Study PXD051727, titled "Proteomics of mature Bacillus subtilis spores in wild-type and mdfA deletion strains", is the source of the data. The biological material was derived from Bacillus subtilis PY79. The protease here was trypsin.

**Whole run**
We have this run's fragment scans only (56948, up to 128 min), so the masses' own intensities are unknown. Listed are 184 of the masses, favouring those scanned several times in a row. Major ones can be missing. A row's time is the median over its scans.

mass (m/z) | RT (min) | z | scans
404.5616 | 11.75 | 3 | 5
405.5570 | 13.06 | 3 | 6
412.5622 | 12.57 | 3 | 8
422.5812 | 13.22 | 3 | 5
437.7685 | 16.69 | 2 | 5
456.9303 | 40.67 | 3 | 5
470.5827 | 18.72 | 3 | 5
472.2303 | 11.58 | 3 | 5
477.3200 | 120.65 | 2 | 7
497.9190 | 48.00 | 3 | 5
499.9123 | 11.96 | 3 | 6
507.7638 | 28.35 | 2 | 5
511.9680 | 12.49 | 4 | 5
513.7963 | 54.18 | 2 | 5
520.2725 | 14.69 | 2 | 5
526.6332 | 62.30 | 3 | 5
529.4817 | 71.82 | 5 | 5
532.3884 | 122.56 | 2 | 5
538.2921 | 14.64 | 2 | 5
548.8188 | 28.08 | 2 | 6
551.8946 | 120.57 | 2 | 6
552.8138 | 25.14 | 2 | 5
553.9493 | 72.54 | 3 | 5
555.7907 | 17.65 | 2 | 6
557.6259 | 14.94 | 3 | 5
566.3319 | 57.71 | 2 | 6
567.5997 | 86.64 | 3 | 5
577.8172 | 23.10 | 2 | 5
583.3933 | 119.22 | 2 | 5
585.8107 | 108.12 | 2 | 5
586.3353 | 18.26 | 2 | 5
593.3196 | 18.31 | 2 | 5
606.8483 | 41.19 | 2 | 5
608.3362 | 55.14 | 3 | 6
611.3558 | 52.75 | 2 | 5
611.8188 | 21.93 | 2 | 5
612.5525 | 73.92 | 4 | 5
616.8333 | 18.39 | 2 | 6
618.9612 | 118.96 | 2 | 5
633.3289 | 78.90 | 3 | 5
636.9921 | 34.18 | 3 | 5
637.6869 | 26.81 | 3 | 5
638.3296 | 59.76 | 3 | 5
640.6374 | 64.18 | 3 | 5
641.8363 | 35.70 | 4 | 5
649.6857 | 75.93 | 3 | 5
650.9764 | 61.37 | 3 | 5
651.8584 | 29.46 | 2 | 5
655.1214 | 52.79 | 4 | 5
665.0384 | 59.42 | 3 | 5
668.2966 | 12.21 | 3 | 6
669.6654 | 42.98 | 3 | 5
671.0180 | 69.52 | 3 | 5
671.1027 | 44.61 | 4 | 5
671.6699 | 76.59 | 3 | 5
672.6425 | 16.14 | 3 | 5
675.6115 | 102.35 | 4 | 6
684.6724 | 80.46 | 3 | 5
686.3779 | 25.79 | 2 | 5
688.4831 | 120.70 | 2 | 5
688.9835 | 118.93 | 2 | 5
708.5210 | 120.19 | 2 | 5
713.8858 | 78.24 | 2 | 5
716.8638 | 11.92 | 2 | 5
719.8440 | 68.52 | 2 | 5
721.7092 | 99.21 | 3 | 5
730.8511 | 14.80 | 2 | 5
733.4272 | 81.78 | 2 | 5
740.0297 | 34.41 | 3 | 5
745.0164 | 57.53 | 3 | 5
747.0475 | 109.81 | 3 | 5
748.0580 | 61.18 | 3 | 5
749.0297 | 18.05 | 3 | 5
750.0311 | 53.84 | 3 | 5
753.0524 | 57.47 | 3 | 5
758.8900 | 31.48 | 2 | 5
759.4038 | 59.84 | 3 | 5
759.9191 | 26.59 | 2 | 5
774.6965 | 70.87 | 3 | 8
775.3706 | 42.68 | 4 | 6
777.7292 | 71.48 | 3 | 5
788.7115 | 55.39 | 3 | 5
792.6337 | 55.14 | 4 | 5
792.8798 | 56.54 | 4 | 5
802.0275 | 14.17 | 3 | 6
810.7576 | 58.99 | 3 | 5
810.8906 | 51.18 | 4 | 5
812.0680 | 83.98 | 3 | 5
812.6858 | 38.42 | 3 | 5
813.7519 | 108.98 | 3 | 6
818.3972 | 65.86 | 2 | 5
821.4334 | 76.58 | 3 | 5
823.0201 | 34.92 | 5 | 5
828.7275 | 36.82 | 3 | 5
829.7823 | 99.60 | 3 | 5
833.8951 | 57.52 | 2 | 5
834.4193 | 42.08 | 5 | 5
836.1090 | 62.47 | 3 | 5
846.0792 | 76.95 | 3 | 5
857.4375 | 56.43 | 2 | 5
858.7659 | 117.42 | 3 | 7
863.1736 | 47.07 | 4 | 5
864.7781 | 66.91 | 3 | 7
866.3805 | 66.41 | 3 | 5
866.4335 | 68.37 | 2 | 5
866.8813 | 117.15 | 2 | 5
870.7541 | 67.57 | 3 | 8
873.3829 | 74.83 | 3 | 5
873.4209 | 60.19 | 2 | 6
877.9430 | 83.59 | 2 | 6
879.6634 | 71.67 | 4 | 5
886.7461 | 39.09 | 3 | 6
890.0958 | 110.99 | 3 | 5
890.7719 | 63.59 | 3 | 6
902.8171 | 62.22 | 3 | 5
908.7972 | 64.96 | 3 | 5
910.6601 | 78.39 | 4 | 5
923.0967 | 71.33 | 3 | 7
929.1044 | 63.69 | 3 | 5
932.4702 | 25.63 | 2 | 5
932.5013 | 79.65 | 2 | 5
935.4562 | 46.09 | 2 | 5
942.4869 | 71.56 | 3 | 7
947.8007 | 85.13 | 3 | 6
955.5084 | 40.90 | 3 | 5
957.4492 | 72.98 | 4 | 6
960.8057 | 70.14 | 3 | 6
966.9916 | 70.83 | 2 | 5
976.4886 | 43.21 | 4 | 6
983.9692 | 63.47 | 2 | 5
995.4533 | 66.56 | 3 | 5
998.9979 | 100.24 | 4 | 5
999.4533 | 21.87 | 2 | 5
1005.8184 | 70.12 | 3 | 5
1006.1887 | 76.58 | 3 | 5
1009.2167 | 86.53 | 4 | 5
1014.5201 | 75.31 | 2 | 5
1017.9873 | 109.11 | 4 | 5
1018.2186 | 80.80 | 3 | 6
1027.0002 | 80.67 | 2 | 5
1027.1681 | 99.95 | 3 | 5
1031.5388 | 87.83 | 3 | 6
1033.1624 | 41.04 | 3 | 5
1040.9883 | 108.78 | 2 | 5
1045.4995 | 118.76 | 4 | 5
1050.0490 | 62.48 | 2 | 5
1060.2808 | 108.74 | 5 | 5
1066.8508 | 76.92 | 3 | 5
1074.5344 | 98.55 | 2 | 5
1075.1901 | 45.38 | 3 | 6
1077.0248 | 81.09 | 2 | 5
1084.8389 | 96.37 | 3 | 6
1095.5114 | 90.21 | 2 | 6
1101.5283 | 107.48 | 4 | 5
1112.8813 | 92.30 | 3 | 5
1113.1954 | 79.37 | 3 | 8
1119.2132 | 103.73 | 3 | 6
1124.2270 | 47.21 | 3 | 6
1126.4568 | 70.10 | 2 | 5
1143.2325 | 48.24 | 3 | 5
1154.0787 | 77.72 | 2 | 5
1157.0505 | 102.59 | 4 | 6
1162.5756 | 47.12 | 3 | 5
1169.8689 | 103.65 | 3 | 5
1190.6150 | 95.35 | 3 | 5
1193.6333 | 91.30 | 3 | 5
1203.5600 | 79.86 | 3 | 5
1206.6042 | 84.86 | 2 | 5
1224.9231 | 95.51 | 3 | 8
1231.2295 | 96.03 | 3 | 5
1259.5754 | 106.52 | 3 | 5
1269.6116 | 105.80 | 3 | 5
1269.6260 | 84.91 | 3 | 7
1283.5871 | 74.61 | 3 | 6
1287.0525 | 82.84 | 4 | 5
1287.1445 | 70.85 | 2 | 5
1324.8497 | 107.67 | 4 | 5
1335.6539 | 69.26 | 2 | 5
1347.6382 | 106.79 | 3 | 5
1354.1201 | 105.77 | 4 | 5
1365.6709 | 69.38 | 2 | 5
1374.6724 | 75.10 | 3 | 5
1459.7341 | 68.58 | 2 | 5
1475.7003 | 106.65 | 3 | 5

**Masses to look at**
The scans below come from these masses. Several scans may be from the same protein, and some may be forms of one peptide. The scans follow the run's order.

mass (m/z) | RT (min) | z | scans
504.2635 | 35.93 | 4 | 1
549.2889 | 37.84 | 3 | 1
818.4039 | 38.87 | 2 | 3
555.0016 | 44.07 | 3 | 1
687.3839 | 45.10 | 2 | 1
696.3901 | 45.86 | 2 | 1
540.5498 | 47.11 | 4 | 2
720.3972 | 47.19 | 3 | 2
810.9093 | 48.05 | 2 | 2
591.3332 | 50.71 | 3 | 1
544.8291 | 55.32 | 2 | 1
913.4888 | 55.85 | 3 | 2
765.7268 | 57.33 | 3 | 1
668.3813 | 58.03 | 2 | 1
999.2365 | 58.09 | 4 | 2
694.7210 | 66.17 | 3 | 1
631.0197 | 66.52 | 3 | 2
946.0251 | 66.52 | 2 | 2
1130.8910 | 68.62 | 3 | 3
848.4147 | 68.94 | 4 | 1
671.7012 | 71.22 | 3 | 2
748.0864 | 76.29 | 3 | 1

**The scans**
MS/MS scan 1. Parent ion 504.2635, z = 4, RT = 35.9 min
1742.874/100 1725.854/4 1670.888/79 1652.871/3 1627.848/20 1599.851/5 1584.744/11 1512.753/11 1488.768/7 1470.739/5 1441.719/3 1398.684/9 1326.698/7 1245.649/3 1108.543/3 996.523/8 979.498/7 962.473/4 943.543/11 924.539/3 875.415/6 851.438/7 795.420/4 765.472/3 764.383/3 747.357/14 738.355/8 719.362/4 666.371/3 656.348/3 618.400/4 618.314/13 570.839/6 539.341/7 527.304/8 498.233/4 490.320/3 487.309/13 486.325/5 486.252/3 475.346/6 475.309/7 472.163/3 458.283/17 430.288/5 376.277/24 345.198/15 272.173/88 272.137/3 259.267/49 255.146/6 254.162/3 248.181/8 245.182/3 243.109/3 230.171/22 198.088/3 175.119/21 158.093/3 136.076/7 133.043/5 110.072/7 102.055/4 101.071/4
Peak labels: 175.119 y1 +R, 272.173 y2 +P, 345.198 b1 +[TMT6plex]-D, 458.283 b2 +I, 618.314 b3 +C[Carbamidomethyl], 747.357 b4 +E, 875.415 b5 +Q, 1245.649 b8 +LTR, 1627.848 b11 +PER, 1742.874 b12 +D, 158.093 y1-NH3, 254.162 y2-H2O, 255.146 y2-NH3, 1725.854 b12-NH3, 430.288 a2, 719.362 a4, 1599.851 a11, 272.137 int. RD, 498.233 int. PERD, 101.071 imm Q, 102.055 imm E, 133.043 imm C(cam), 230.171 cleaved tag
Best hit: [TMT6plex]-DIC[Carbamidomethyl]EQLTRPERDPR [confident]
Protein: Uncharacterized protein YdcI (ydcI, O31489)

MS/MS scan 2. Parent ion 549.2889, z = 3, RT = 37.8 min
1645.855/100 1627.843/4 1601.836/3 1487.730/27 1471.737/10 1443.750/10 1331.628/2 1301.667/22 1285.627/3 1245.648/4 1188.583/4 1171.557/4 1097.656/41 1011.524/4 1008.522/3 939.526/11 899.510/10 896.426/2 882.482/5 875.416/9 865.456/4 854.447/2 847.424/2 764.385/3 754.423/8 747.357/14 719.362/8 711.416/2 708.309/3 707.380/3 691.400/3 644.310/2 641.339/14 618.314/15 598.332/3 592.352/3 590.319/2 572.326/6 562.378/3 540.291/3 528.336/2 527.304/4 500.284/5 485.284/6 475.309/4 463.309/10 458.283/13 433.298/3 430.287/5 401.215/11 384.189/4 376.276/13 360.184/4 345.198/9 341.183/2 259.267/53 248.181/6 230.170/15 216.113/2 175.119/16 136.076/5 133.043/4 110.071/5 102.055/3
Against scan 1, this peptide measures about 368.18 Da lighter. Shared peaks include scan 1's b1, b2, b3, b4, b5, b8 and y1.
Peak labels: 175.119 y1 +R, 401.215 y3 +PE, 899.510 y7, 1188.583 y9 +C[Carbamidomethyl]E, 1301.667 y10 +I, 345.198 b1 +[TMT6plex]-D, 458.283 b2 +I, 618.314 b3 +C[Carbamidomethyl], 747.357 b4 +E, 875.416 b5 +Q, 1245.648 b8 +LTR, 1471.737 b10 +PE, 384.189 y3-NH3, 540.291 y4-NH3, 641.339 y5-NH3, 754.423 y6-NH3, 882.482 y7-NH3, 1011.524 y8-NH3, 1171.557 y9-NH3, 430.287 a2, 590.319 a3, 719.362 a4, 847.424 a5, 1443.750 a10, 1645.855 p, 102.055 imm E, 133.043 imm C(cam), 230.170 cleaved tag
Best hit: [TMT6plex]-DIC[Carbamidomethyl]EQLTRPER [confident]
Protein: Uncharacterized protein YdcI (ydcI, O31489)

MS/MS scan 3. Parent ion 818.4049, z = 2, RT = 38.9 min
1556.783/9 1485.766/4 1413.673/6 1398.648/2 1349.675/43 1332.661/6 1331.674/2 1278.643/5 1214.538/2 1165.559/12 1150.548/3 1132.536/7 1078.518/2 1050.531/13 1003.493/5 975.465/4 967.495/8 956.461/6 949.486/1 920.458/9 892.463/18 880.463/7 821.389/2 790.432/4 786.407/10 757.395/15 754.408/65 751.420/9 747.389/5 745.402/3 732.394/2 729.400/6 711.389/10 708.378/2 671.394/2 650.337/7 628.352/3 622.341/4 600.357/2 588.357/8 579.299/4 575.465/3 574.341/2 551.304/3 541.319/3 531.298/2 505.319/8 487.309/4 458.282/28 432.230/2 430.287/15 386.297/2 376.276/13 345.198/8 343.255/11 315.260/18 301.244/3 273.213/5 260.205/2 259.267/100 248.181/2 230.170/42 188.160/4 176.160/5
Peak labels: 376.276 y1 +K[TMT6plex], 505.319 y2 +E, 343.255 b1 +[TMT6plex]-I, 458.282 b2 +D, 821.389 b5 +M[Oxidation]SE, 487.309 y2-H2O, 588.357 y3-CH4SO, 751.420 y4-CH4SO, 880.463 y5-CH4SO, 967.495 y6-CH4SO, 541.319 b3-CH4SO, 628.352 b4-CH4SO, 757.395 b5-CH4SO, 920.458 b6-CH4SO, 315.260 a1, 430.287 a2, 786.407 p-CH4SO(2+), 230.170 cleaved tag
Best hit: [TMT6plex]-IDM[Oxidation]SEYM[Oxidation]EK[TMT6plex] [leaning]; else [TMT6plex]-LDM[Oxidation]SEYM[Oxidation]EK[TMT6plex] [doubtful]
The sequence fits with Ile and with Leu.
Protein: Negative regulator of genetic competence ClpC/MecB (clpC, P37571) (or a close relative)

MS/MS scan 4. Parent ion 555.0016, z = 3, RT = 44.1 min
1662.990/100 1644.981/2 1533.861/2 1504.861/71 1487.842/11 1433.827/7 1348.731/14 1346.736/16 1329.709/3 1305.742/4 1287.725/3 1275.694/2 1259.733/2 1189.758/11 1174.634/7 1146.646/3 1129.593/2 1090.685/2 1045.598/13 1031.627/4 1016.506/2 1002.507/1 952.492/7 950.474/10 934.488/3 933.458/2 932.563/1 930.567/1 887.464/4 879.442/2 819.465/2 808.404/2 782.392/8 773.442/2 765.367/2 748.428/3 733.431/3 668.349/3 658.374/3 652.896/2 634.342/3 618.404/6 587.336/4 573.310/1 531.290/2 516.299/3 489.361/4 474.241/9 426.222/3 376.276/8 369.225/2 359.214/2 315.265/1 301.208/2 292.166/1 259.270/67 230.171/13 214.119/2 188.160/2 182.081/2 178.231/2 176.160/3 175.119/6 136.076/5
Peak labels: 376.276 y1 +K[TMT6plex], 489.361 y2 +L, 618.404 y3 +E, 733.431 y4 +D, 1090.685 y5 +K[TMT6plex], 1189.758 y6 +V, 652.896 y7(2+) +D, 359.214 b1 +[TMT6plex]-E, 474.241 b2 +D, 573.310 b3 +V, 930.567 b4 +K[TMT6plex], 1045.598 b5 +D, 1174.634 b6 +E, 1287.725 b7 +L, 1146.646 a6, 1259.733 a7, 1662.990 p, 230.171 cleaved tag
Best hit: [TMT6plex]-EDVK[TMT6plex]DELK[TMT6plex] [fairly confident]
Protein: Uncharacterized protein YtxH (ytxH, P40780)

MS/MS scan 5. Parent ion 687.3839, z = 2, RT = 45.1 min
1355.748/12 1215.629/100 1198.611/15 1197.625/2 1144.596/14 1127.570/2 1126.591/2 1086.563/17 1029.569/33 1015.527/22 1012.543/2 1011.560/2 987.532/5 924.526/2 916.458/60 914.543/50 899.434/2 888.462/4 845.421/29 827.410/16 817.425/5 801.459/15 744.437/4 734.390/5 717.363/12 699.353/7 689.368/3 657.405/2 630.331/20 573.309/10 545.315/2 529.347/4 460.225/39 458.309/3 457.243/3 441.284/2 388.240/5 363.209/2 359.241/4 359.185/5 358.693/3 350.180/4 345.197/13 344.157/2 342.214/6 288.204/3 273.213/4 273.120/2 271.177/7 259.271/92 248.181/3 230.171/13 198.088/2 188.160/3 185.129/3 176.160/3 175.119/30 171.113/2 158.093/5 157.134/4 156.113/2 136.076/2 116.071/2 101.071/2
Peak labels: 175.119 y1 +R, 288.204 y2 +L, 359.241 y3 +A, 458.309 y4 +V, 529.347 y5 +A, 657.405 y6 +Q, 744.437 y7 +S, 801.459 y8 +G, 914.543 y9 +L, 1029.569 y10 +D, 345.197 b1 +[TMT6plex]-D, 460.225 b2 +D, 573.309 b3 +L, 630.331 b4 +G, 717.363 b5 +S, 845.421 b6 +Q, 916.458 b7 +A, 1015.527 b8 +V, 1086.563 b9 +A, 158.093 y1-NH3, 271.177 y2-NH3, 342.214 y3-NH3, 441.284 y4-NH3, 1011.560 y10-H2O, 1012.543 y10-NH3, 699.353 b5-H2O, 827.410 b6-H2O, 899.434 b7-NH3, 545.315 a3, 689.368 a5, 817.425 a6, 888.462 a7, 987.532 a8, 157.134 int. AL-CO, 171.113 int. LG, 185.129 int. AL, 273.120 int. GSQ, 344.157 int. GSQA, 101.071 imm Q, 230.171 cleaved tag
Best hit: [TMT6plex]-DDLGSQAVALR [confident]
Protein: Uncharacterized protein YtxH (ytxH, P40780)

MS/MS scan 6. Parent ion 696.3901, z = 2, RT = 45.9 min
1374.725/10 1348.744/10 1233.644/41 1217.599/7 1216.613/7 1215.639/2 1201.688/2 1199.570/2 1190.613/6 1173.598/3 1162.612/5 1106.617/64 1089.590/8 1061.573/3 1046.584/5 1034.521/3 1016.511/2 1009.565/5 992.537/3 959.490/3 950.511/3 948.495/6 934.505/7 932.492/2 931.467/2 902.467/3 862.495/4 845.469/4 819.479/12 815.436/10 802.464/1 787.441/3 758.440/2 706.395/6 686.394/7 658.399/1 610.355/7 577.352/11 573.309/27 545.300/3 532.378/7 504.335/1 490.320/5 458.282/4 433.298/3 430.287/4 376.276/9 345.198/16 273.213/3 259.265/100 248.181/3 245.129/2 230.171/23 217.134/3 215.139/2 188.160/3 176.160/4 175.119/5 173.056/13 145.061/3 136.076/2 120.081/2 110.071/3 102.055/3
Peak labels: 376.276 y1 +K[TMT6plex], 433.298 y2 +G, 490.320 y3 +G, 577.352 y4 +S, 706.395 y5 +E, 819.479 y6 +L, 934.505 y7 +D, 345.198 b1 +[TMT6plex]-D, 458.282 b2 +I, 573.309 b3 +D, 686.394 b4 +L, 815.436 b5 +E, 902.467 b6 +S, 959.490 b7 +G, 1016.511 b8 +G, 430.287 a2, 658.399 a4, 787.441 a5, 102.055 imm E, 230.171 cleaved tag
Best hit: [TMT6plex]-DIDLESGGK[TMT6plex] [confident]
Protein: Putative lipoprotein YerB (yerB, O34968)

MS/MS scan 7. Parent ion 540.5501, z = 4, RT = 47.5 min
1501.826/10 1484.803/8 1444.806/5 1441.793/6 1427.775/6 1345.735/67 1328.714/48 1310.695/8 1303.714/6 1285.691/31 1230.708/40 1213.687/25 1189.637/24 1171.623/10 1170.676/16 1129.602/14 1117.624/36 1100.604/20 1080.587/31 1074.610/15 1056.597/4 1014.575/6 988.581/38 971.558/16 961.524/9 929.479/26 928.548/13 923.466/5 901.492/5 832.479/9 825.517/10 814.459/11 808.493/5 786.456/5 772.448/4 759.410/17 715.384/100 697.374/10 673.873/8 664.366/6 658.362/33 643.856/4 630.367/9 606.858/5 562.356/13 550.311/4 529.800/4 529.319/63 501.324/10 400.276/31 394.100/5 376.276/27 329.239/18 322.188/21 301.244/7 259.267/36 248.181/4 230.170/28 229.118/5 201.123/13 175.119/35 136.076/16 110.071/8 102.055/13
Peak labels: 175.119 y1 +R, 825.517 y7, 988.581 y8 +Y, 1117.624 y9 +E, 1230.708 y10 +L, 1345.735 y11 +D, 1444.806 y12 +V, 1501.826 y13 +G, 329.239 b1 +[TMT6plex]-V, 400.276 b2 +A, 529.319 b3 +E, 658.362 b4 +E, 715.384 b5 +G, 814.459 b6 +V, 929.479 b7 +D, 808.493 y7-NH3, 971.558 y8-NH3, 1100.604 y9-NH3, 550.311 y9-H2O(2+), 1213.687 y10-NH3, 606.858 y10-H2O(2+), 1328.714 y11-NH3, 664.366 y11-H2O(2+), 1427.775 y12-NH3, 1484.803 y13-NH3, 697.374 b5-H2O, 301.244 a1, 501.324 a3, 630.367 a4, 786.456 a6, 201.123 int. DL-CO, 229.118 int. DL, 102.055 imm E, 136.076 imm Y, 230.170 cleaved tag
Best hit: [TMT6plex]-VAEEGVDLEYGARPLRR [confident]
Protein: Negative regulator of genetic competence ClpC/MecB (clpC, P37571)

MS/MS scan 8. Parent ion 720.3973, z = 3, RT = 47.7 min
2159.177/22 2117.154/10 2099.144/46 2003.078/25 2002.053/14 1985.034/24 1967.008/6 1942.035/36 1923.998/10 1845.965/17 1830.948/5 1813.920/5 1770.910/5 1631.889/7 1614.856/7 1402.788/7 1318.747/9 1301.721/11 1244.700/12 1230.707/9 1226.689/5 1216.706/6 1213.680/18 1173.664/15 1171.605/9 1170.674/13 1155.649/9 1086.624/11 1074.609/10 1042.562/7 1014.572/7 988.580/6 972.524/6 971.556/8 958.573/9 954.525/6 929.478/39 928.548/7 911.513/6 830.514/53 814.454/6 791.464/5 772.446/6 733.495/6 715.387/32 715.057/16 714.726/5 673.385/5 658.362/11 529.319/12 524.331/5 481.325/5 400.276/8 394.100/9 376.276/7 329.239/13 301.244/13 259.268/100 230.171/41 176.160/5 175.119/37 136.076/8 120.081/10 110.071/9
The same neutral mass as scan 7, in a different charge state and at about the same time. Shared peaks include scan 7's b3, b4, b5, b6, b7, y1, y8 and y10.
Peak labels: 175.119 y1 +R, 988.580 y8, 1230.707 y10 +LE, 1830.948 y16, 329.239 b1 +[TMT6plex]-V, 400.276 b2 +A, 529.319 b3 +E, 658.362 b4 +E, 715.387 b5 +G, 814.454 b6 +V, 929.478 b7 +D, 1042.562 b8 +L, 1171.605 b9 +E, 524.331 y4-NH3, 971.556 y8-NH3, 1213.680 y10-NH3, 1813.920 y16-NH3, 301.244 a1, 1014.572 a8, 714.726 p-NH3(3+), 2159.177 p, 136.076 imm Y, 230.171 cleaved tag
Best hit: [TMT6plex]-VAEEGVDLEYGARPLRR [confident]
Protein: Negative regulator of genetic competence ClpC/MecB (clpC, P37571)

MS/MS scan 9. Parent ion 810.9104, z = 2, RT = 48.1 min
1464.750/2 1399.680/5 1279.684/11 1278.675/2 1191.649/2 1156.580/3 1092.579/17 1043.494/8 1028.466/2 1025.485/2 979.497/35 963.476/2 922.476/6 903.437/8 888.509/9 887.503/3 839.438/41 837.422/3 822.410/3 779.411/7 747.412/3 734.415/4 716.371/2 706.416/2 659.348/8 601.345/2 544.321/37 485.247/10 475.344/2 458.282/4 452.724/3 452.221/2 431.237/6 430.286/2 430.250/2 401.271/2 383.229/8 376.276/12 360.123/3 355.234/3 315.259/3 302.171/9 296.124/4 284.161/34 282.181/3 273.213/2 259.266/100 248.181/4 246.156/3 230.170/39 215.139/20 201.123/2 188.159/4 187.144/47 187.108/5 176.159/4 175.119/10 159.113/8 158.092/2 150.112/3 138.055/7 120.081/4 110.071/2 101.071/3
Peak labels: none made
Best hit: no reliable match

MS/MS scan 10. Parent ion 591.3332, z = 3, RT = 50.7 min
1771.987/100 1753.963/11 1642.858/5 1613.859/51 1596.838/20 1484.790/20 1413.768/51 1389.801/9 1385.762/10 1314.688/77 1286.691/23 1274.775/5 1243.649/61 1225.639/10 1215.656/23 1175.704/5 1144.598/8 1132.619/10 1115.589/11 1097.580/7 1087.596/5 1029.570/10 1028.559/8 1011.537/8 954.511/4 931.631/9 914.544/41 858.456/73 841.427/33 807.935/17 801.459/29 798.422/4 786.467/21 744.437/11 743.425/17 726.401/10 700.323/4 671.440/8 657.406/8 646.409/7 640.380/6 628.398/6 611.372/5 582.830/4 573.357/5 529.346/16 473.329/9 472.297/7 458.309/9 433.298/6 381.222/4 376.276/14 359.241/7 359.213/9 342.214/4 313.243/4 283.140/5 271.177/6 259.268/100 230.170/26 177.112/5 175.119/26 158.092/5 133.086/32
Relative to scan 5, this peptide measures about 398.22 Da heavier. The peaks in common include that scan's y3, y4, y5, y6, y7, y8, y9 and y10. Shifted by that mass: scan 5's b1 to 743.425 (b4 here), b2 to 858.456 (b5 here), b4 to 1028.559 (b7 here), b5 to 1115.589 (b8 here), b6 to 1243.649 (b9 here).
Peak labels: 175.119 y1 +R, 359.241 y3 +AL, 458.309 y4 +V, 529.346 y5 +A, 657.406 y6 +Q, 744.437 y7 +S, 801.459 y8 +G, 914.544 y9 +L, 1029.570 y10 +D, 1144.598 y11 +D, 359.213 b1 +[TMT6plex]-E, 472.297 b2 +L, 628.398 b3 +R, 743.425 b4 +D, 858.456 b5 +D, 1028.559 b7 +LG, 1115.589 b8 +S, 1243.649 b9 +Q, 1314.688 b10 +A, 1413.768 b11 +V, 1484.790 b12 +A, 158.092 y1-NH3, 271.177 y2-NH3, 342.214 y3-NH3, 640.380 y6-NH3, 611.372 b3-NH3, 726.401 b4-NH3, 841.427 b5-NH3, 954.511 b6-NH3, 1011.537 b7-NH3, 1097.580 b8-H2O, 1225.639 b9-H2O, 1087.596 a8, 1215.656 a9, 1286.691 a10, 1385.762 a11, 1771.987 p, 230.170 cleaved tag
Best hit: [TMT6plex]-ELRDDLGSQAVALR [confident]
Protein: Uncharacterized protein YtxH (ytxH, P40780)

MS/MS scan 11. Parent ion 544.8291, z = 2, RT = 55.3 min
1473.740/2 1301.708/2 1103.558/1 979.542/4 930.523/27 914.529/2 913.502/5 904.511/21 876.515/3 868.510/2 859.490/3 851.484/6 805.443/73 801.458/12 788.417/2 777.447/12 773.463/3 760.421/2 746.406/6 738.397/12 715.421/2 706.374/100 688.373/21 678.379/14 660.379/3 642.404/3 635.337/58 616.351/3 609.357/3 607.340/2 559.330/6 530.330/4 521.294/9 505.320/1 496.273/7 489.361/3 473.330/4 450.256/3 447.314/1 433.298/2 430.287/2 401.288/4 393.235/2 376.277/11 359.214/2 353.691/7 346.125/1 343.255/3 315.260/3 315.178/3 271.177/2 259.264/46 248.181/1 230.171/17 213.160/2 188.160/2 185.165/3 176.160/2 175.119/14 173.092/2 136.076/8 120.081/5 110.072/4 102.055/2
Peak labels: 175.119 y1 +R, 401.288 y3 +LL, 530.330 y4 +E, 746.406 y6 +SE, 343.255 b1 +[TMT6plex]-L, 430.287 b2 +S, 559.330 b3 +E, 688.373 b4 +E, 801.458 b5 +L, 271.177 y2-NH3, 315.260 a1, 660.379 a4, 773.463 a5, 102.055 imm E, 230.171 cleaved tag
Best hit: [TMT6plex]-LSEELLR [fairly confident]
Protein: Negative regulator of genetic competence ClpC/MecB (clpC, P37571)

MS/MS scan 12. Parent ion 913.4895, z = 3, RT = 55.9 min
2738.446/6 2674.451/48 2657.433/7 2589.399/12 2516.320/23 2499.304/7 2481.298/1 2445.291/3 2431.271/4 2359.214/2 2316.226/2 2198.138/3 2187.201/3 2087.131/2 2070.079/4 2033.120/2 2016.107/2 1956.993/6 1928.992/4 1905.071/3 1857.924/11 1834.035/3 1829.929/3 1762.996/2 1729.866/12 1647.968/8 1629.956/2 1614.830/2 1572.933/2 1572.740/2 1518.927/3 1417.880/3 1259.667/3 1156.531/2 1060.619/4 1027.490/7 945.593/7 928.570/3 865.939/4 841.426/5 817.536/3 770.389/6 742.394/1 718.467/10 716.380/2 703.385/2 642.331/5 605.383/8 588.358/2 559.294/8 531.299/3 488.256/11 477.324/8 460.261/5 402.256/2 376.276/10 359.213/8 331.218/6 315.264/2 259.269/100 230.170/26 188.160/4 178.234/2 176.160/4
Peak labels: 376.276 y1 +K[TMT6plex], 477.324 y2 +T, 605.383 y3 +Q, 718.467 y4 +L, 817.536 y5 +V, 945.593 y6 +Q, 1060.619 y7 +D, 1417.880 y8 +K[TMT6plex], 1518.927 y9 +T, 1647.968 y10 +E, 1762.996 y11 +D, 1834.035 y12 +A, 1905.071 y13 +A, 2033.120 y14 +Q, 359.213 b1 +[TMT6plex]-E, 488.256 b2 +E, 559.294 b3 +A, 588.358 y3-NH3, 928.570 y6-NH3, 1629.956 y10-H2O, 2016.107 y14-NH3, 2187.201 y16-CH4SO, 642.331 b4-CH4SO, 770.389 b5-CH4SO, 841.426 b6-CH4SO, 1027.490 b8-CH4SO, 1156.531 b9-CH4SO, 1614.830 b11-CH4SO, 1729.866 b12-CH4SO, 1857.924 b13-CH4SO, 1956.993 b14-CH4SO, 2070.079 b15-CH4SO, 2198.138 b16-CH4SO, 331.218 a1, 460.261 a2, 531.299 a3, 2738.446 p, 703.385 int. DETK[TMT6plex], 230.170 cleaved tag
Best hit: [TMT6plex]-EEAM[Oxidation]QAADETK[TMT6plex]DQVLQTK[TMT6plex] [confident]
Protein: Uncharacterized protein YtxH (ytxH, P40780)

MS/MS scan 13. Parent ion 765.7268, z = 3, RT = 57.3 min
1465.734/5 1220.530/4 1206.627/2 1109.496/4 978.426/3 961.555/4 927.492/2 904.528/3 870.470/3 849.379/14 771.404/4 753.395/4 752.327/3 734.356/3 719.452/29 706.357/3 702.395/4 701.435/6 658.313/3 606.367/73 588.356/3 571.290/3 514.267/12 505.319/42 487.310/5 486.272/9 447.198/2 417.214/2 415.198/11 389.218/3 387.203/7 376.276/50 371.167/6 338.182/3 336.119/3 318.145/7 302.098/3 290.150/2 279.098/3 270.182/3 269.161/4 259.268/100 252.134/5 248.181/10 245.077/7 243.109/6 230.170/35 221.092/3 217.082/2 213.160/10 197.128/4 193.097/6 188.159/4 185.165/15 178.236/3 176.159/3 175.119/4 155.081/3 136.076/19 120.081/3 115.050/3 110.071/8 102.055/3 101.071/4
Peak labels: 376.276 y1 +K[TMT6plex], 505.319 y2 +E, 606.367 y3 +T, 719.452 y4 +L, 904.528 y6 +GQ, 961.555 y7 +G, 213.160 b2 +LV, 270.182 b3 +G, 771.404 b8, 870.470 b9 +V, 927.492 b10 +G, 487.310 y2-H2O, 588.356 y3-H2O, 701.435 y4-H2O, 753.395 b8-H2O, 185.165 a2, 115.050 int. GG, 155.081 int. PG, 193.097 int. GY-CO, 217.082 int. DE-CO, 221.092 int. GY, 243.109 int. GGQ, 245.077 int. DE, 252.134 int. PPG, 279.098 int. YD, 302.098 int. DEG, 318.145 int. PGY, 336.119 int. GYD, 415.198 int. PPGY, 417.214 int. PGYV, 514.267 int. PPGYV, 571.290 int. PPGYVG, 101.071 imm Q, 102.055 imm E, 136.076 imm Y, 230.170 cleaved tag
Best hit: LVGSPPGYVGYDEGGQLTEK[TMT6plex] [confident]
Protein: Negative regulator of genetic competence ClpC/MecB (clpC, P37571)

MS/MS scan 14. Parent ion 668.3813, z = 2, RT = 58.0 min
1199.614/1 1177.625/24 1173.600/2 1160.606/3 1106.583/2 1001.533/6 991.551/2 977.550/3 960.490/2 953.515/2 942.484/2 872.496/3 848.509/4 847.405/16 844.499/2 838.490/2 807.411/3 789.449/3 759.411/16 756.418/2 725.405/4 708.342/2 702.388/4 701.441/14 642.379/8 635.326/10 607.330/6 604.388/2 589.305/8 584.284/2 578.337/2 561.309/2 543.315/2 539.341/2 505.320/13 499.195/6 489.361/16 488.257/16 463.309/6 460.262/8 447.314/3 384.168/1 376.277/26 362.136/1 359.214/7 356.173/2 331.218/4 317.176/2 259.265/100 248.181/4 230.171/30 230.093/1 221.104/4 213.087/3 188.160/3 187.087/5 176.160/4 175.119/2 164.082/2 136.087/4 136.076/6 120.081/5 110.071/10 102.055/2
Peak labels: 376.277 y1 +K[TMT6plex], 489.361 y2 +L, 604.388 y3 +D, 701.441 y4 +P, 848.509 y5 +F, 977.550 y6 +E, 359.214 b1 +[TMT6plex]-E, 488.257 b2 +E, 635.326 b3 +F, 847.405 b5 +PD, 960.490 b6 +L, 942.484 b6-H2O, 331.218 a1, 460.262 a2, 607.330 a3, 102.055 imm E, 120.081 imm F, 230.171 cleaved tag
Best hit: [TMT6plex]-EEFPDLK[TMT6plex] [confident]
Protein: Uncharacterized protein YdcI (ydcI, O31489)
Another precursor seems to contribute: [TMT6plex]-TEELGIEPDFHEK[TMT6plex], charge 3, m/z 668.02; its peaks: 505.320 y2, 589.305 b3, 642.379 y3, 702.388 b4, 759.411 b5, 789.449 y4, 872.496 b6, 1001.533 b7

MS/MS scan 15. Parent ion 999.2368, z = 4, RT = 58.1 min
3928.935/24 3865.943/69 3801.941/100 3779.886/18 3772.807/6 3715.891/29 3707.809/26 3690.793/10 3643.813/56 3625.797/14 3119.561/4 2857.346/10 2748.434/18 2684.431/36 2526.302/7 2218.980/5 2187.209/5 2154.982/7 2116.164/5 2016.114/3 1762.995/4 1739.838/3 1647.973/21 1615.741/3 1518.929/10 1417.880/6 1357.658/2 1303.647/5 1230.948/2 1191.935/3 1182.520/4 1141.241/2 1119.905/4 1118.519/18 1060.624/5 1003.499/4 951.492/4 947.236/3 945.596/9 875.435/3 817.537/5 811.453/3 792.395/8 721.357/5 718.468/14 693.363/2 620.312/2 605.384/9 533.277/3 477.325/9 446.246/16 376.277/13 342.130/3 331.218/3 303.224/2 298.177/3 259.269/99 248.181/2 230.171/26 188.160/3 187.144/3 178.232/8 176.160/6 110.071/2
Peak labels: 376.277 y1 +K[TMT6plex], 331.218 b1 +[TMT6plex]-T, 446.246 b2 +D, 533.277 b3 +S, 620.312 b4 +S, 721.357 b5 +T, 792.395 b6 +A, 1182.520 b9 +M[Oxidation]QD, 875.435 b7-CH4SO, 1118.519 b9-CH4SO, 303.224 a1, 693.363 a5, 230.171 cleaved tag
Best hit: [TMT6plex]-TDSSTAM[Oxidation]QDMREEAMQ[Deamidated]AADETK[TMT6plex]DQVLQMK[TMT6plex] as its M+1 isotope [tentative]; else [TMT6plex]-TDSSTAM[Oxidation]QDMREEAMQAADETK[TMT6plex]DQ[Deamidated]VLQMK[TMT6plex] as its M+1 isotope [tentative]
Protein: a variant or close relative of Uncharacterized protein YtxH (ytxH, P40780)

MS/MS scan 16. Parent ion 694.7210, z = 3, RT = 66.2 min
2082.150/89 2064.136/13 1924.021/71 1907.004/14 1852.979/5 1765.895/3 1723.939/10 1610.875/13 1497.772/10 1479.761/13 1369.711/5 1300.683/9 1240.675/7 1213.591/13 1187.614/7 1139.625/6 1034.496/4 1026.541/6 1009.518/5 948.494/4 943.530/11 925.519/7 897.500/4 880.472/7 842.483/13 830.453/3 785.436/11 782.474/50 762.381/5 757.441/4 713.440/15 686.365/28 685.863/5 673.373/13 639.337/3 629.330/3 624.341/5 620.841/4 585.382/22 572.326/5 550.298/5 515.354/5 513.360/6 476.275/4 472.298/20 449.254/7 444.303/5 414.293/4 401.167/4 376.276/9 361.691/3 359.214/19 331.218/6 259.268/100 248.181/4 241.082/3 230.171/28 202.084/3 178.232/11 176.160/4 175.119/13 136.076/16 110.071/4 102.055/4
Peak labels: 175.119 y1 +R, 782.474 y4 +SYK[TMT6plex], 897.500 y5 +D, 449.254 y5(2+), 1026.541 y6 +E, 1139.625 y7 +I, 1240.675 y8 +T, 620.841 y8(2+), 1369.711 y9 +E, 1497.772 y10 +Q, 1723.939 y12 +IL, 359.214 b1 +[TMT6plex]-E, 472.298 b2 +I, 585.382 b3 +L, 713.440 b4 +Q, 842.483 b5 +E, 943.530 b6 +T, 1300.683 b9 +IED, 515.354 y2-NH3, 880.472 y5-NH3, 1009.518 y6-NH3, 1479.761 y10-H2O, 925.519 b6-H2O, 331.218 a1, 444.303 a2, 2082.150 p, 102.055 imm E, 136.076 imm Y, 230.171 cleaved tag
Best hit: [TMT6plex]-EILQETIEDSYK[TMT6plex]R [confident]
Protein: Uncharacterized protein YdcI (ydcI, O31489)
Another precursor seems to contribute: [TMT6plex]-NIDNVYVSANPDFVER, charge 3, m/z 694.36; its peaks: 550.298 y4, 572.326 b3, 686.365 b4, 762.381 y6, 785.436 b5, 948.494 b6, 1034.496 y9

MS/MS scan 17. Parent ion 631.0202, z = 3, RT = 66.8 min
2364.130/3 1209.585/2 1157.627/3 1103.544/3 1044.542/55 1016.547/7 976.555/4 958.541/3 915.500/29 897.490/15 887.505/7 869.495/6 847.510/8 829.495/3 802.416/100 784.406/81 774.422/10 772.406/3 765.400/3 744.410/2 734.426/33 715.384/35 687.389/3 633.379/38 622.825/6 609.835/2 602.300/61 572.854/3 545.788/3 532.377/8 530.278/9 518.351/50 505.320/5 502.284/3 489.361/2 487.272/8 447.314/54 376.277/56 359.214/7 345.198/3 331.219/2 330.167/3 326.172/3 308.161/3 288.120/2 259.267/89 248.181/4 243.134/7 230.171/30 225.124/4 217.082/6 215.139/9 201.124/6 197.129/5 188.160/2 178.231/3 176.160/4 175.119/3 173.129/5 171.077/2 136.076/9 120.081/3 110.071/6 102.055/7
Peak labels: 376.277 y1 +K[TMT6plex], 447.314 y2 +A, 518.351 y3 +A, 633.379 y4 +D, 734.426 y5 +T, 847.510 y6 +L, 976.555 y7 +E, 359.214 b1 +[TMT6plex]-E, 487.272 b2 +Q, 602.300 b3 +D, 715.384 b4 +L, 802.416 b5 +S, 915.500 b6 +I, 1044.542 b7 +E, 1157.627 b8 +L, 829.495 y6-H2O, 958.541 y7-H2O, 784.406 b5-H2O, 897.490 b6-H2O, 331.219 a1, 687.389 a4, 774.422 a5, 887.505 a6, 1016.547 a7, 173.129 int. LS-CO, 197.129 int. LT-H2O, 201.124 int. LS, 215.139 int. LT, 217.082 int. TD, 225.124 int. IE-H2O, 243.134 int. IE, 288.120 int. TDA, 330.167 int. SIE, 102.055 imm E, 230.171 cleaved tag
Best hit: [TMT6plex]-EQDLSIELTDAAK[TMT6plex] [confident]
Protein: Negative regulator of genetic competence ClpC/MecB (clpC, P37571)

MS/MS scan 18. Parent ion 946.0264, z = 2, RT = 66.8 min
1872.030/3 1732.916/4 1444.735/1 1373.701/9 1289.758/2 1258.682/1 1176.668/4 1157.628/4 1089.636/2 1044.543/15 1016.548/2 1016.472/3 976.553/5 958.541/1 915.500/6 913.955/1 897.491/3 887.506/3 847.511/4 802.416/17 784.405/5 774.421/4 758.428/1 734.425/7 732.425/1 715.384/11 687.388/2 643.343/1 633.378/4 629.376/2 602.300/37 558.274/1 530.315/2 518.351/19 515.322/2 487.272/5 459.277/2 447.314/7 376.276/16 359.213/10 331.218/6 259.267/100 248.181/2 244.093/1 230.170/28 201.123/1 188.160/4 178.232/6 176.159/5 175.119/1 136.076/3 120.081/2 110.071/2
The same neutral mass as scan 17, in a different charge state and at about the same time. The peaks in common include that scan's b8, y1, y2, y3, y4, y5, y6 and y7.
Peak labels: 376.276 y1 +K[TMT6plex], 447.314 y2 +A, 518.351 y3 +A, 633.378 y4 +D, 734.425 y5 +T, 847.511 y6 +L, 976.553 y7 +E, 1089.636 y8 +I, 1176.668 y9 +S, 1289.758 y10 +L, 359.213 b1 +[TMT6plex]-E, 487.272 b2 +Q, 602.300 b3 +D, 715.384 b4 +L, 802.416 b5 +S, 915.500 b6 +I, 1044.543 b7 +E, 1157.628 b8 +L, 1258.682 b9 +T, 1373.701 b10 +D, 1444.735 b11 +A, 958.541 y7-H2O, 784.405 b5-H2O, 897.491 b6-H2O, 331.218 a1, 459.277 a2, 687.388 a4, 774.421 a5, 887.506 a6, 1016.548 a7, 201.123 int. LS, 244.093 int. QD, 230.170 cleaved tag
Best hit: [TMT6plex]-EQDLSIELTDAAK[TMT6plex] [confident]
Protein: Negative regulator of genetic competence ClpC/MecB (clpC, P37571)

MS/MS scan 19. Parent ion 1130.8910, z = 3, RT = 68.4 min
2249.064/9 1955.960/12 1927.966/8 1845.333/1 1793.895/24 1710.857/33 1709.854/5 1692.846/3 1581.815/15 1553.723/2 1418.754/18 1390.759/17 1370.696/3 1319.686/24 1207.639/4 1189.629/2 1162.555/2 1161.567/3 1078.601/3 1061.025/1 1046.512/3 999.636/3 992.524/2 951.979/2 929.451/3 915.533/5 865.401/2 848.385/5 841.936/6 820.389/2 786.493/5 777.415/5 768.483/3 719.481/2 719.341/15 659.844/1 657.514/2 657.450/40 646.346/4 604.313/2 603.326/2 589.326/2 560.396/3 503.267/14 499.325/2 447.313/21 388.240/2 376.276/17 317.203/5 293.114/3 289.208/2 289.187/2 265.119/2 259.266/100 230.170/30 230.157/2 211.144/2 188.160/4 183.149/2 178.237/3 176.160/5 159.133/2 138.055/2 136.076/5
Peak labels: 376.276 y1 +K[TMT6plex], 447.313 y2 +A, 560.396 y3 +I, 657.450 y4 +P, 786.493 y5 +E, 915.533 y6 +E, 1078.601 y7 +Y, 1207.639 y8 +E, 1370.696 y9 +Y, 317.203 b1 +[TMT6plex]-S, 388.240 b2 +A, 503.267 b3 +D, 604.313 b4 +T, 719.341 b5 +D, 848.385 b6 +E, 603.326 b7(2+) +K[TMT6plex], 1319.686 b8 +N, 1418.754 b9 +V, 1581.815 b10 +Y, 1710.857 b11 +E, 929.451 b12(2+) +M[Oxidation], 768.483 y5-H2O, 1189.629 y8-H2O, 1692.846 b11-H2O, 1793.895 b12-CH4SO, 2249.064 b15-CH4SO, 289.208 a1, 820.389 a6, 1390.759 a9, 183.149 int. PI-CO, 211.144 int. PI, 265.119 int. YE-CO, 293.114 int. YE, 136.076 imm Y, 230.170 cleaved tag
Best hit: [TMT6plex]-SADTDEK[TMT6plex]NVYEM[Oxidation]YYEYEEPIAK[TMT6plex] [confident]
Protein: Uncharacterized protein YdcI (ydcI, O31489)

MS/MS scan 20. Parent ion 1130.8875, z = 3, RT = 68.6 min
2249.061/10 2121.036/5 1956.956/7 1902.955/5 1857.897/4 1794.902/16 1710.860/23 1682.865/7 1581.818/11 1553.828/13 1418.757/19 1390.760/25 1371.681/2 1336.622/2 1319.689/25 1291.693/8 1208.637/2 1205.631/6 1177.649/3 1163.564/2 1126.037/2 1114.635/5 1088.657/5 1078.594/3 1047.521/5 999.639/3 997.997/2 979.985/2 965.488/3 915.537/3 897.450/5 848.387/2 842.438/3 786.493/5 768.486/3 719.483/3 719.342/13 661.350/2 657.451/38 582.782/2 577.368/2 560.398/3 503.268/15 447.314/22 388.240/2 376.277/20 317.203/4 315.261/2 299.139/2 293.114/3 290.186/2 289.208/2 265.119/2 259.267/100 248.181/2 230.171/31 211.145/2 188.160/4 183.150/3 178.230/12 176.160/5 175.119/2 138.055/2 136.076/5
Same precursor as scan 19 and at about the same time. Recurring here: that scan's b11, y1, y2, y3, y4, y5, y6 and y7.
Peak labels: 376.277 y1 +K[TMT6plex], 447.314 y2 +A, 560.398 y3 +I, 657.451 y4 +P, 786.493 y5 +E, 915.537 y6 +E, 1078.594 y7 +Y, 317.203 b1 +[TMT6plex]-S, 388.240 b2 +A, 503.268 b3 +D, 719.342 b5 +TD, 848.387 b6 +E, 1319.689 b8 +K[TMT6plex]N, 1418.757 b9 +V, 1581.818 b10 +Y, 1710.860 b11 +E, 1857.897 b12 +M[Oxidation], 768.486 y5-H2O, 1956.956 b13-CH4SO, 2249.061 b15-CH4SO, 289.208 a1, 1291.693 a8, 1390.760 a9, 1553.828 a10, 1682.865 a11, 183.150 int. PI-CO, 211.145 int. PI, 265.119 int. YE-CO, 293.114 int. YE, 136.076 imm Y, 230.171 cleaved tag
Best hit: [TMT6plex]-SADTDEK[TMT6plex]NVYEM[Oxidation]YYEYEEPIAK[TMT6plex] [confident]
Protein: Uncharacterized protein YdcI (ydcI, O31489)

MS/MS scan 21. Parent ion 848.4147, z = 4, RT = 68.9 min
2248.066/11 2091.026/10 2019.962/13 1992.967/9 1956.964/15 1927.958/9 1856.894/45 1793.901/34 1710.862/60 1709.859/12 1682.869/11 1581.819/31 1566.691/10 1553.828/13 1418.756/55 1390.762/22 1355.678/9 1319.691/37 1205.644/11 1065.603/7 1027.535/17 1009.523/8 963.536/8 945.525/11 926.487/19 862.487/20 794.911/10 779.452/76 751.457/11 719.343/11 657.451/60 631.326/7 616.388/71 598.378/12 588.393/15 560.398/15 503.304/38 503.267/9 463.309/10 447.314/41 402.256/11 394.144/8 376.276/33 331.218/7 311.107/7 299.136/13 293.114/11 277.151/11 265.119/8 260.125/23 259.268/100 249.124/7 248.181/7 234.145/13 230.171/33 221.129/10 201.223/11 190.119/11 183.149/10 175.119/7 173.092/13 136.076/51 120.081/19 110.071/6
Same neutral mass as scan 20, in a different charge state and at about the same time. Recurring here: that scan's b8, b9, b10, b11, y1, y2, y3 and y4.
Peak labels: 376.276 y1 +K[TMT6plex], 447.314 y2 +A, 560.398 y3 +I, 657.451 y4 +P, 503.267 b3 +[TMT6plex]-SAD, 719.343 b5 +TD, 1205.644 b7 +EK[TMT6plex], 1319.691 b8 +N, 1418.756 b9 +V, 1581.819 b10 +Y, 1710.862 b11 +E, 1793.901 b12-CH4SO, 1956.964 b13-CH4SO, 1390.762 a9, 1553.828 a10, 1682.869 a11, 136.076 imm Y, 230.171 cleaved tag
Best hit: [TMT6plex]-SADTDEK[TMT6plex]NVYEM[Oxidation]YYEYEEPIAK[TMT6plex] [fairly confident]
Protein: Uncharacterized protein YdcI (ydcI, O31489)

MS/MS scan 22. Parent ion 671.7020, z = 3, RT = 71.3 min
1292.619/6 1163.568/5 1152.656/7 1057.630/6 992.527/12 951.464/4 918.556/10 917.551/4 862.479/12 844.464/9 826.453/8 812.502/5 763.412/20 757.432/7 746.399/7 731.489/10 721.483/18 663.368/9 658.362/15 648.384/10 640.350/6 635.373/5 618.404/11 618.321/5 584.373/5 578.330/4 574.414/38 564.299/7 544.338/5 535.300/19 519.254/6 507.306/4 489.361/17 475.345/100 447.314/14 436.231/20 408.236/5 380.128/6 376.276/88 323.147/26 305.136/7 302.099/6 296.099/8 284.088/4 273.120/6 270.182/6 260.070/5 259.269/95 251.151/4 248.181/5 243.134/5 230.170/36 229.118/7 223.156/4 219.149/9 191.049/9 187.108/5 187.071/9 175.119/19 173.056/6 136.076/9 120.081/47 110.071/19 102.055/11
Peak labels: 376.276 y1 +K[TMT6plex], 475.345 y2 +V, 574.414 y3 +V, 721.483 y4 +F, 323.147 b3 +GQH, 436.231 b4 +I, 535.300 b5 +V, 648.384 b6 +L, 763.412 b7 +D, 862.479 b8 +V, 1163.568 b11 +EDG, 1292.619 b12 +E, 305.136 b3-H2O, 844.464 b8-H2O, 408.236 a4, 507.306 a5, 173.056 int. DG, 187.071 int. GE, 223.156 int. HI-CO, 229.118 int. LD, 251.151 int. HI, 284.088 int. EDG-H2O, 302.099 int. EDG, 102.055 imm E, 110.071 imm H, 120.081 imm F, 230.170 cleaved tag
Best hit: GQHIVLDVEDGEFVVK[TMT6plex] [confident]
Protein: Negative regulator of genetic competence ClpC/MecB (clpC, P37571)

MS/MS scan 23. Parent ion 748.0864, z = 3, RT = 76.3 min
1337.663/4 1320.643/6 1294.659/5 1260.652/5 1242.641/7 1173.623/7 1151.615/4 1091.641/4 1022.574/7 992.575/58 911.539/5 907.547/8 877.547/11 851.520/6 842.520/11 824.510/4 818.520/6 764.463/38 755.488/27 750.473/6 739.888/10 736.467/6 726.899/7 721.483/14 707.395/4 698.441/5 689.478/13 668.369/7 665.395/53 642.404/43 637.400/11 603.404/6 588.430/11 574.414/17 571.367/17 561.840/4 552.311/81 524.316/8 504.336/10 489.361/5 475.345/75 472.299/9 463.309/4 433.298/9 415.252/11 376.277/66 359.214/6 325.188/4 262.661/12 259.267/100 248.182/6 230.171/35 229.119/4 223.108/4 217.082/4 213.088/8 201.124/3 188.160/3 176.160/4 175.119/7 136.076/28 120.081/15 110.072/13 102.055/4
Compared with scan 22, the neutral mass is about 229.15 Da heavier. The peaks in common include scan 22's y1, y2, y3 and y4. Moved by the same mass: scan 22's b3 to 552.311, b4 to 665.395, b5 to 764.463, b6 to 877.547, b7 to 992.575.
Peak labels: 376.277 y1 +K[TMT6plex], 475.345 y2 +V, 574.414 y3 +V, 721.483 y4 +F, 907.547 y6 +GE, 1022.574 y7 +D, 1151.615 y8 +E, 415.252 b2 +[TMT6plex]-GQ, 552.311 b3 +H, 665.395 b4 +I, 764.463 b5 +V, 877.547 b6 +L, 992.575 b7 +D, 1091.641 b8 +V, 524.316 a3, 637.400 a4, 736.467 a5, 201.124 int. LD-CO, 229.119 int. LD, 102.055 imm E, 110.072 imm H, 120.081 imm F, 230.171 cleaved tag
Best hit: [TMT6plex]-GQHIVLDVEDGEFVVK[TMT6plex] [confident]
Protein: Negative regulator of genetic competence ClpC/MecB (clpC, P37571)
Another precursor seems to contribute: [TMT6plex]-EIVAISSEDSYETIVK[TMT6plex], charge 3, m/z 747.75; its peaks: 472.299 b2, 571.367 b3, 588.430 y3, 642.404 b4, 689.478 y4, 755.488 b5, 818.520 y5, 842.520 b6, 1173.623 b9, 1260.652 b10

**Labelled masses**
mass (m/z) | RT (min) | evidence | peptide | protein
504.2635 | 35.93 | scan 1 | [TMT6plex]-DIC[Carbamidomethyl]EQLTRPERDPR | ydcI
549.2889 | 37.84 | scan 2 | [TMT6plex]-DIC[Carbamidomethyl]EQLTRPER | ydcI
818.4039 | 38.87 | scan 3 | [TMT6plex]-IDM[Oxidation]SEYM[Oxidation]EK[TMT6plex] (I or L uncertain) | clpC (or a close relative)
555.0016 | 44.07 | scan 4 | [TMT6plex]-EDVK[TMT6plex]DELK[TMT6plex] | ytxH
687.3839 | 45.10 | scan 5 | [TMT6plex]-DDLGSQAVALR | ytxH
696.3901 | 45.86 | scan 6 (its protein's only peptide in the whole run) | [TMT6plex]-DIDLESGGK[TMT6plex] | yerB (rests on one peptide)
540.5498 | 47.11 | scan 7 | [TMT6plex]-VAEEGVDLEYGARPLRR | clpC
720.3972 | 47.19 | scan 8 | [TMT6plex]-VAEEGVDLEYGARPLRR | clpC
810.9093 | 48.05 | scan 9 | unlabelled | -
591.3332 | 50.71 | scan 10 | [TMT6plex]-ELRDDLGSQAVALR | ytxH
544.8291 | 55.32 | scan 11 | [TMT6plex]-LSEELLR | clpC
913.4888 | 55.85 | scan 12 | [TMT6plex]-EEAM[Oxidation]QAADETK[TMT6plex]DQVLQTK[TMT6plex] | ytxH
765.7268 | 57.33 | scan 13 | LVGSPPGYVGYDEGGQLTEK[TMT6plex] | clpC
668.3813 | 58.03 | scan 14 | [TMT6plex]-EEFPDLK[TMT6plex] | ydcI
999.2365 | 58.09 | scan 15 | [TMT6plex]-TDSSTAM[Oxidation]QDMREEAMQ[Deamidated]AADETK[TMT6plex]DQVLQMK[TMT6plex] as its M+1 isotope (uncertain) | a variant or close relative of ytxH
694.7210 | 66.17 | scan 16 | [TMT6plex]-EILQETIEDSYK[TMT6plex]R | ydcI
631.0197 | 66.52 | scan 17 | [TMT6plex]-EQDLSIELTDAAK[TMT6plex] | clpC
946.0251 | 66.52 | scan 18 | [TMT6plex]-EQDLSIELTDAAK[TMT6plex] | clpC
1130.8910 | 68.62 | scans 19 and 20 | [TMT6plex]-SADTDEK[TMT6plex]NVYEM[Oxidation]YYEYEEPIAK[TMT6plex] | ydcI
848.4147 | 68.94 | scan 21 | [TMT6plex]-SADTDEK[TMT6plex]NVYEM[Oxidation]YYEYEEPIAK[TMT6plex] | ydcI
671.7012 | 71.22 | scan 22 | GQHIVLDVEDGEFVVK[TMT6plex] | clpC
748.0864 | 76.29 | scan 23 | [TMT6plex]-GQHIVLDVEDGEFVVK[TMT6plex] | clpC

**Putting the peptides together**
- Scans 1, 2, 14, 16, 19, 20 and 21: 5 peptides of Uncharacterized protein YdcI (ydcI, O31489). These scans cover residues 199-220, 267-279, 426-432 and 615-628 of its 719 residues.
- Scans 3, 7, 8, 11, 13, 17, 18, 22 and 23: 6 peptides of Negative regulator of genetic competence ClpC/MecB (clpC, P37571). These scans cover residues 572-580, 586-605, 736-748, 751-767, 777-783 and 789-804 of its 810 residues. 1 of the peptides could also come from a close relative.
- Scans 4, 5, 10, 12 and 15: 5 peptides of Uncharacterized protein YtxH (ytxH, P40780) or of its close relatives.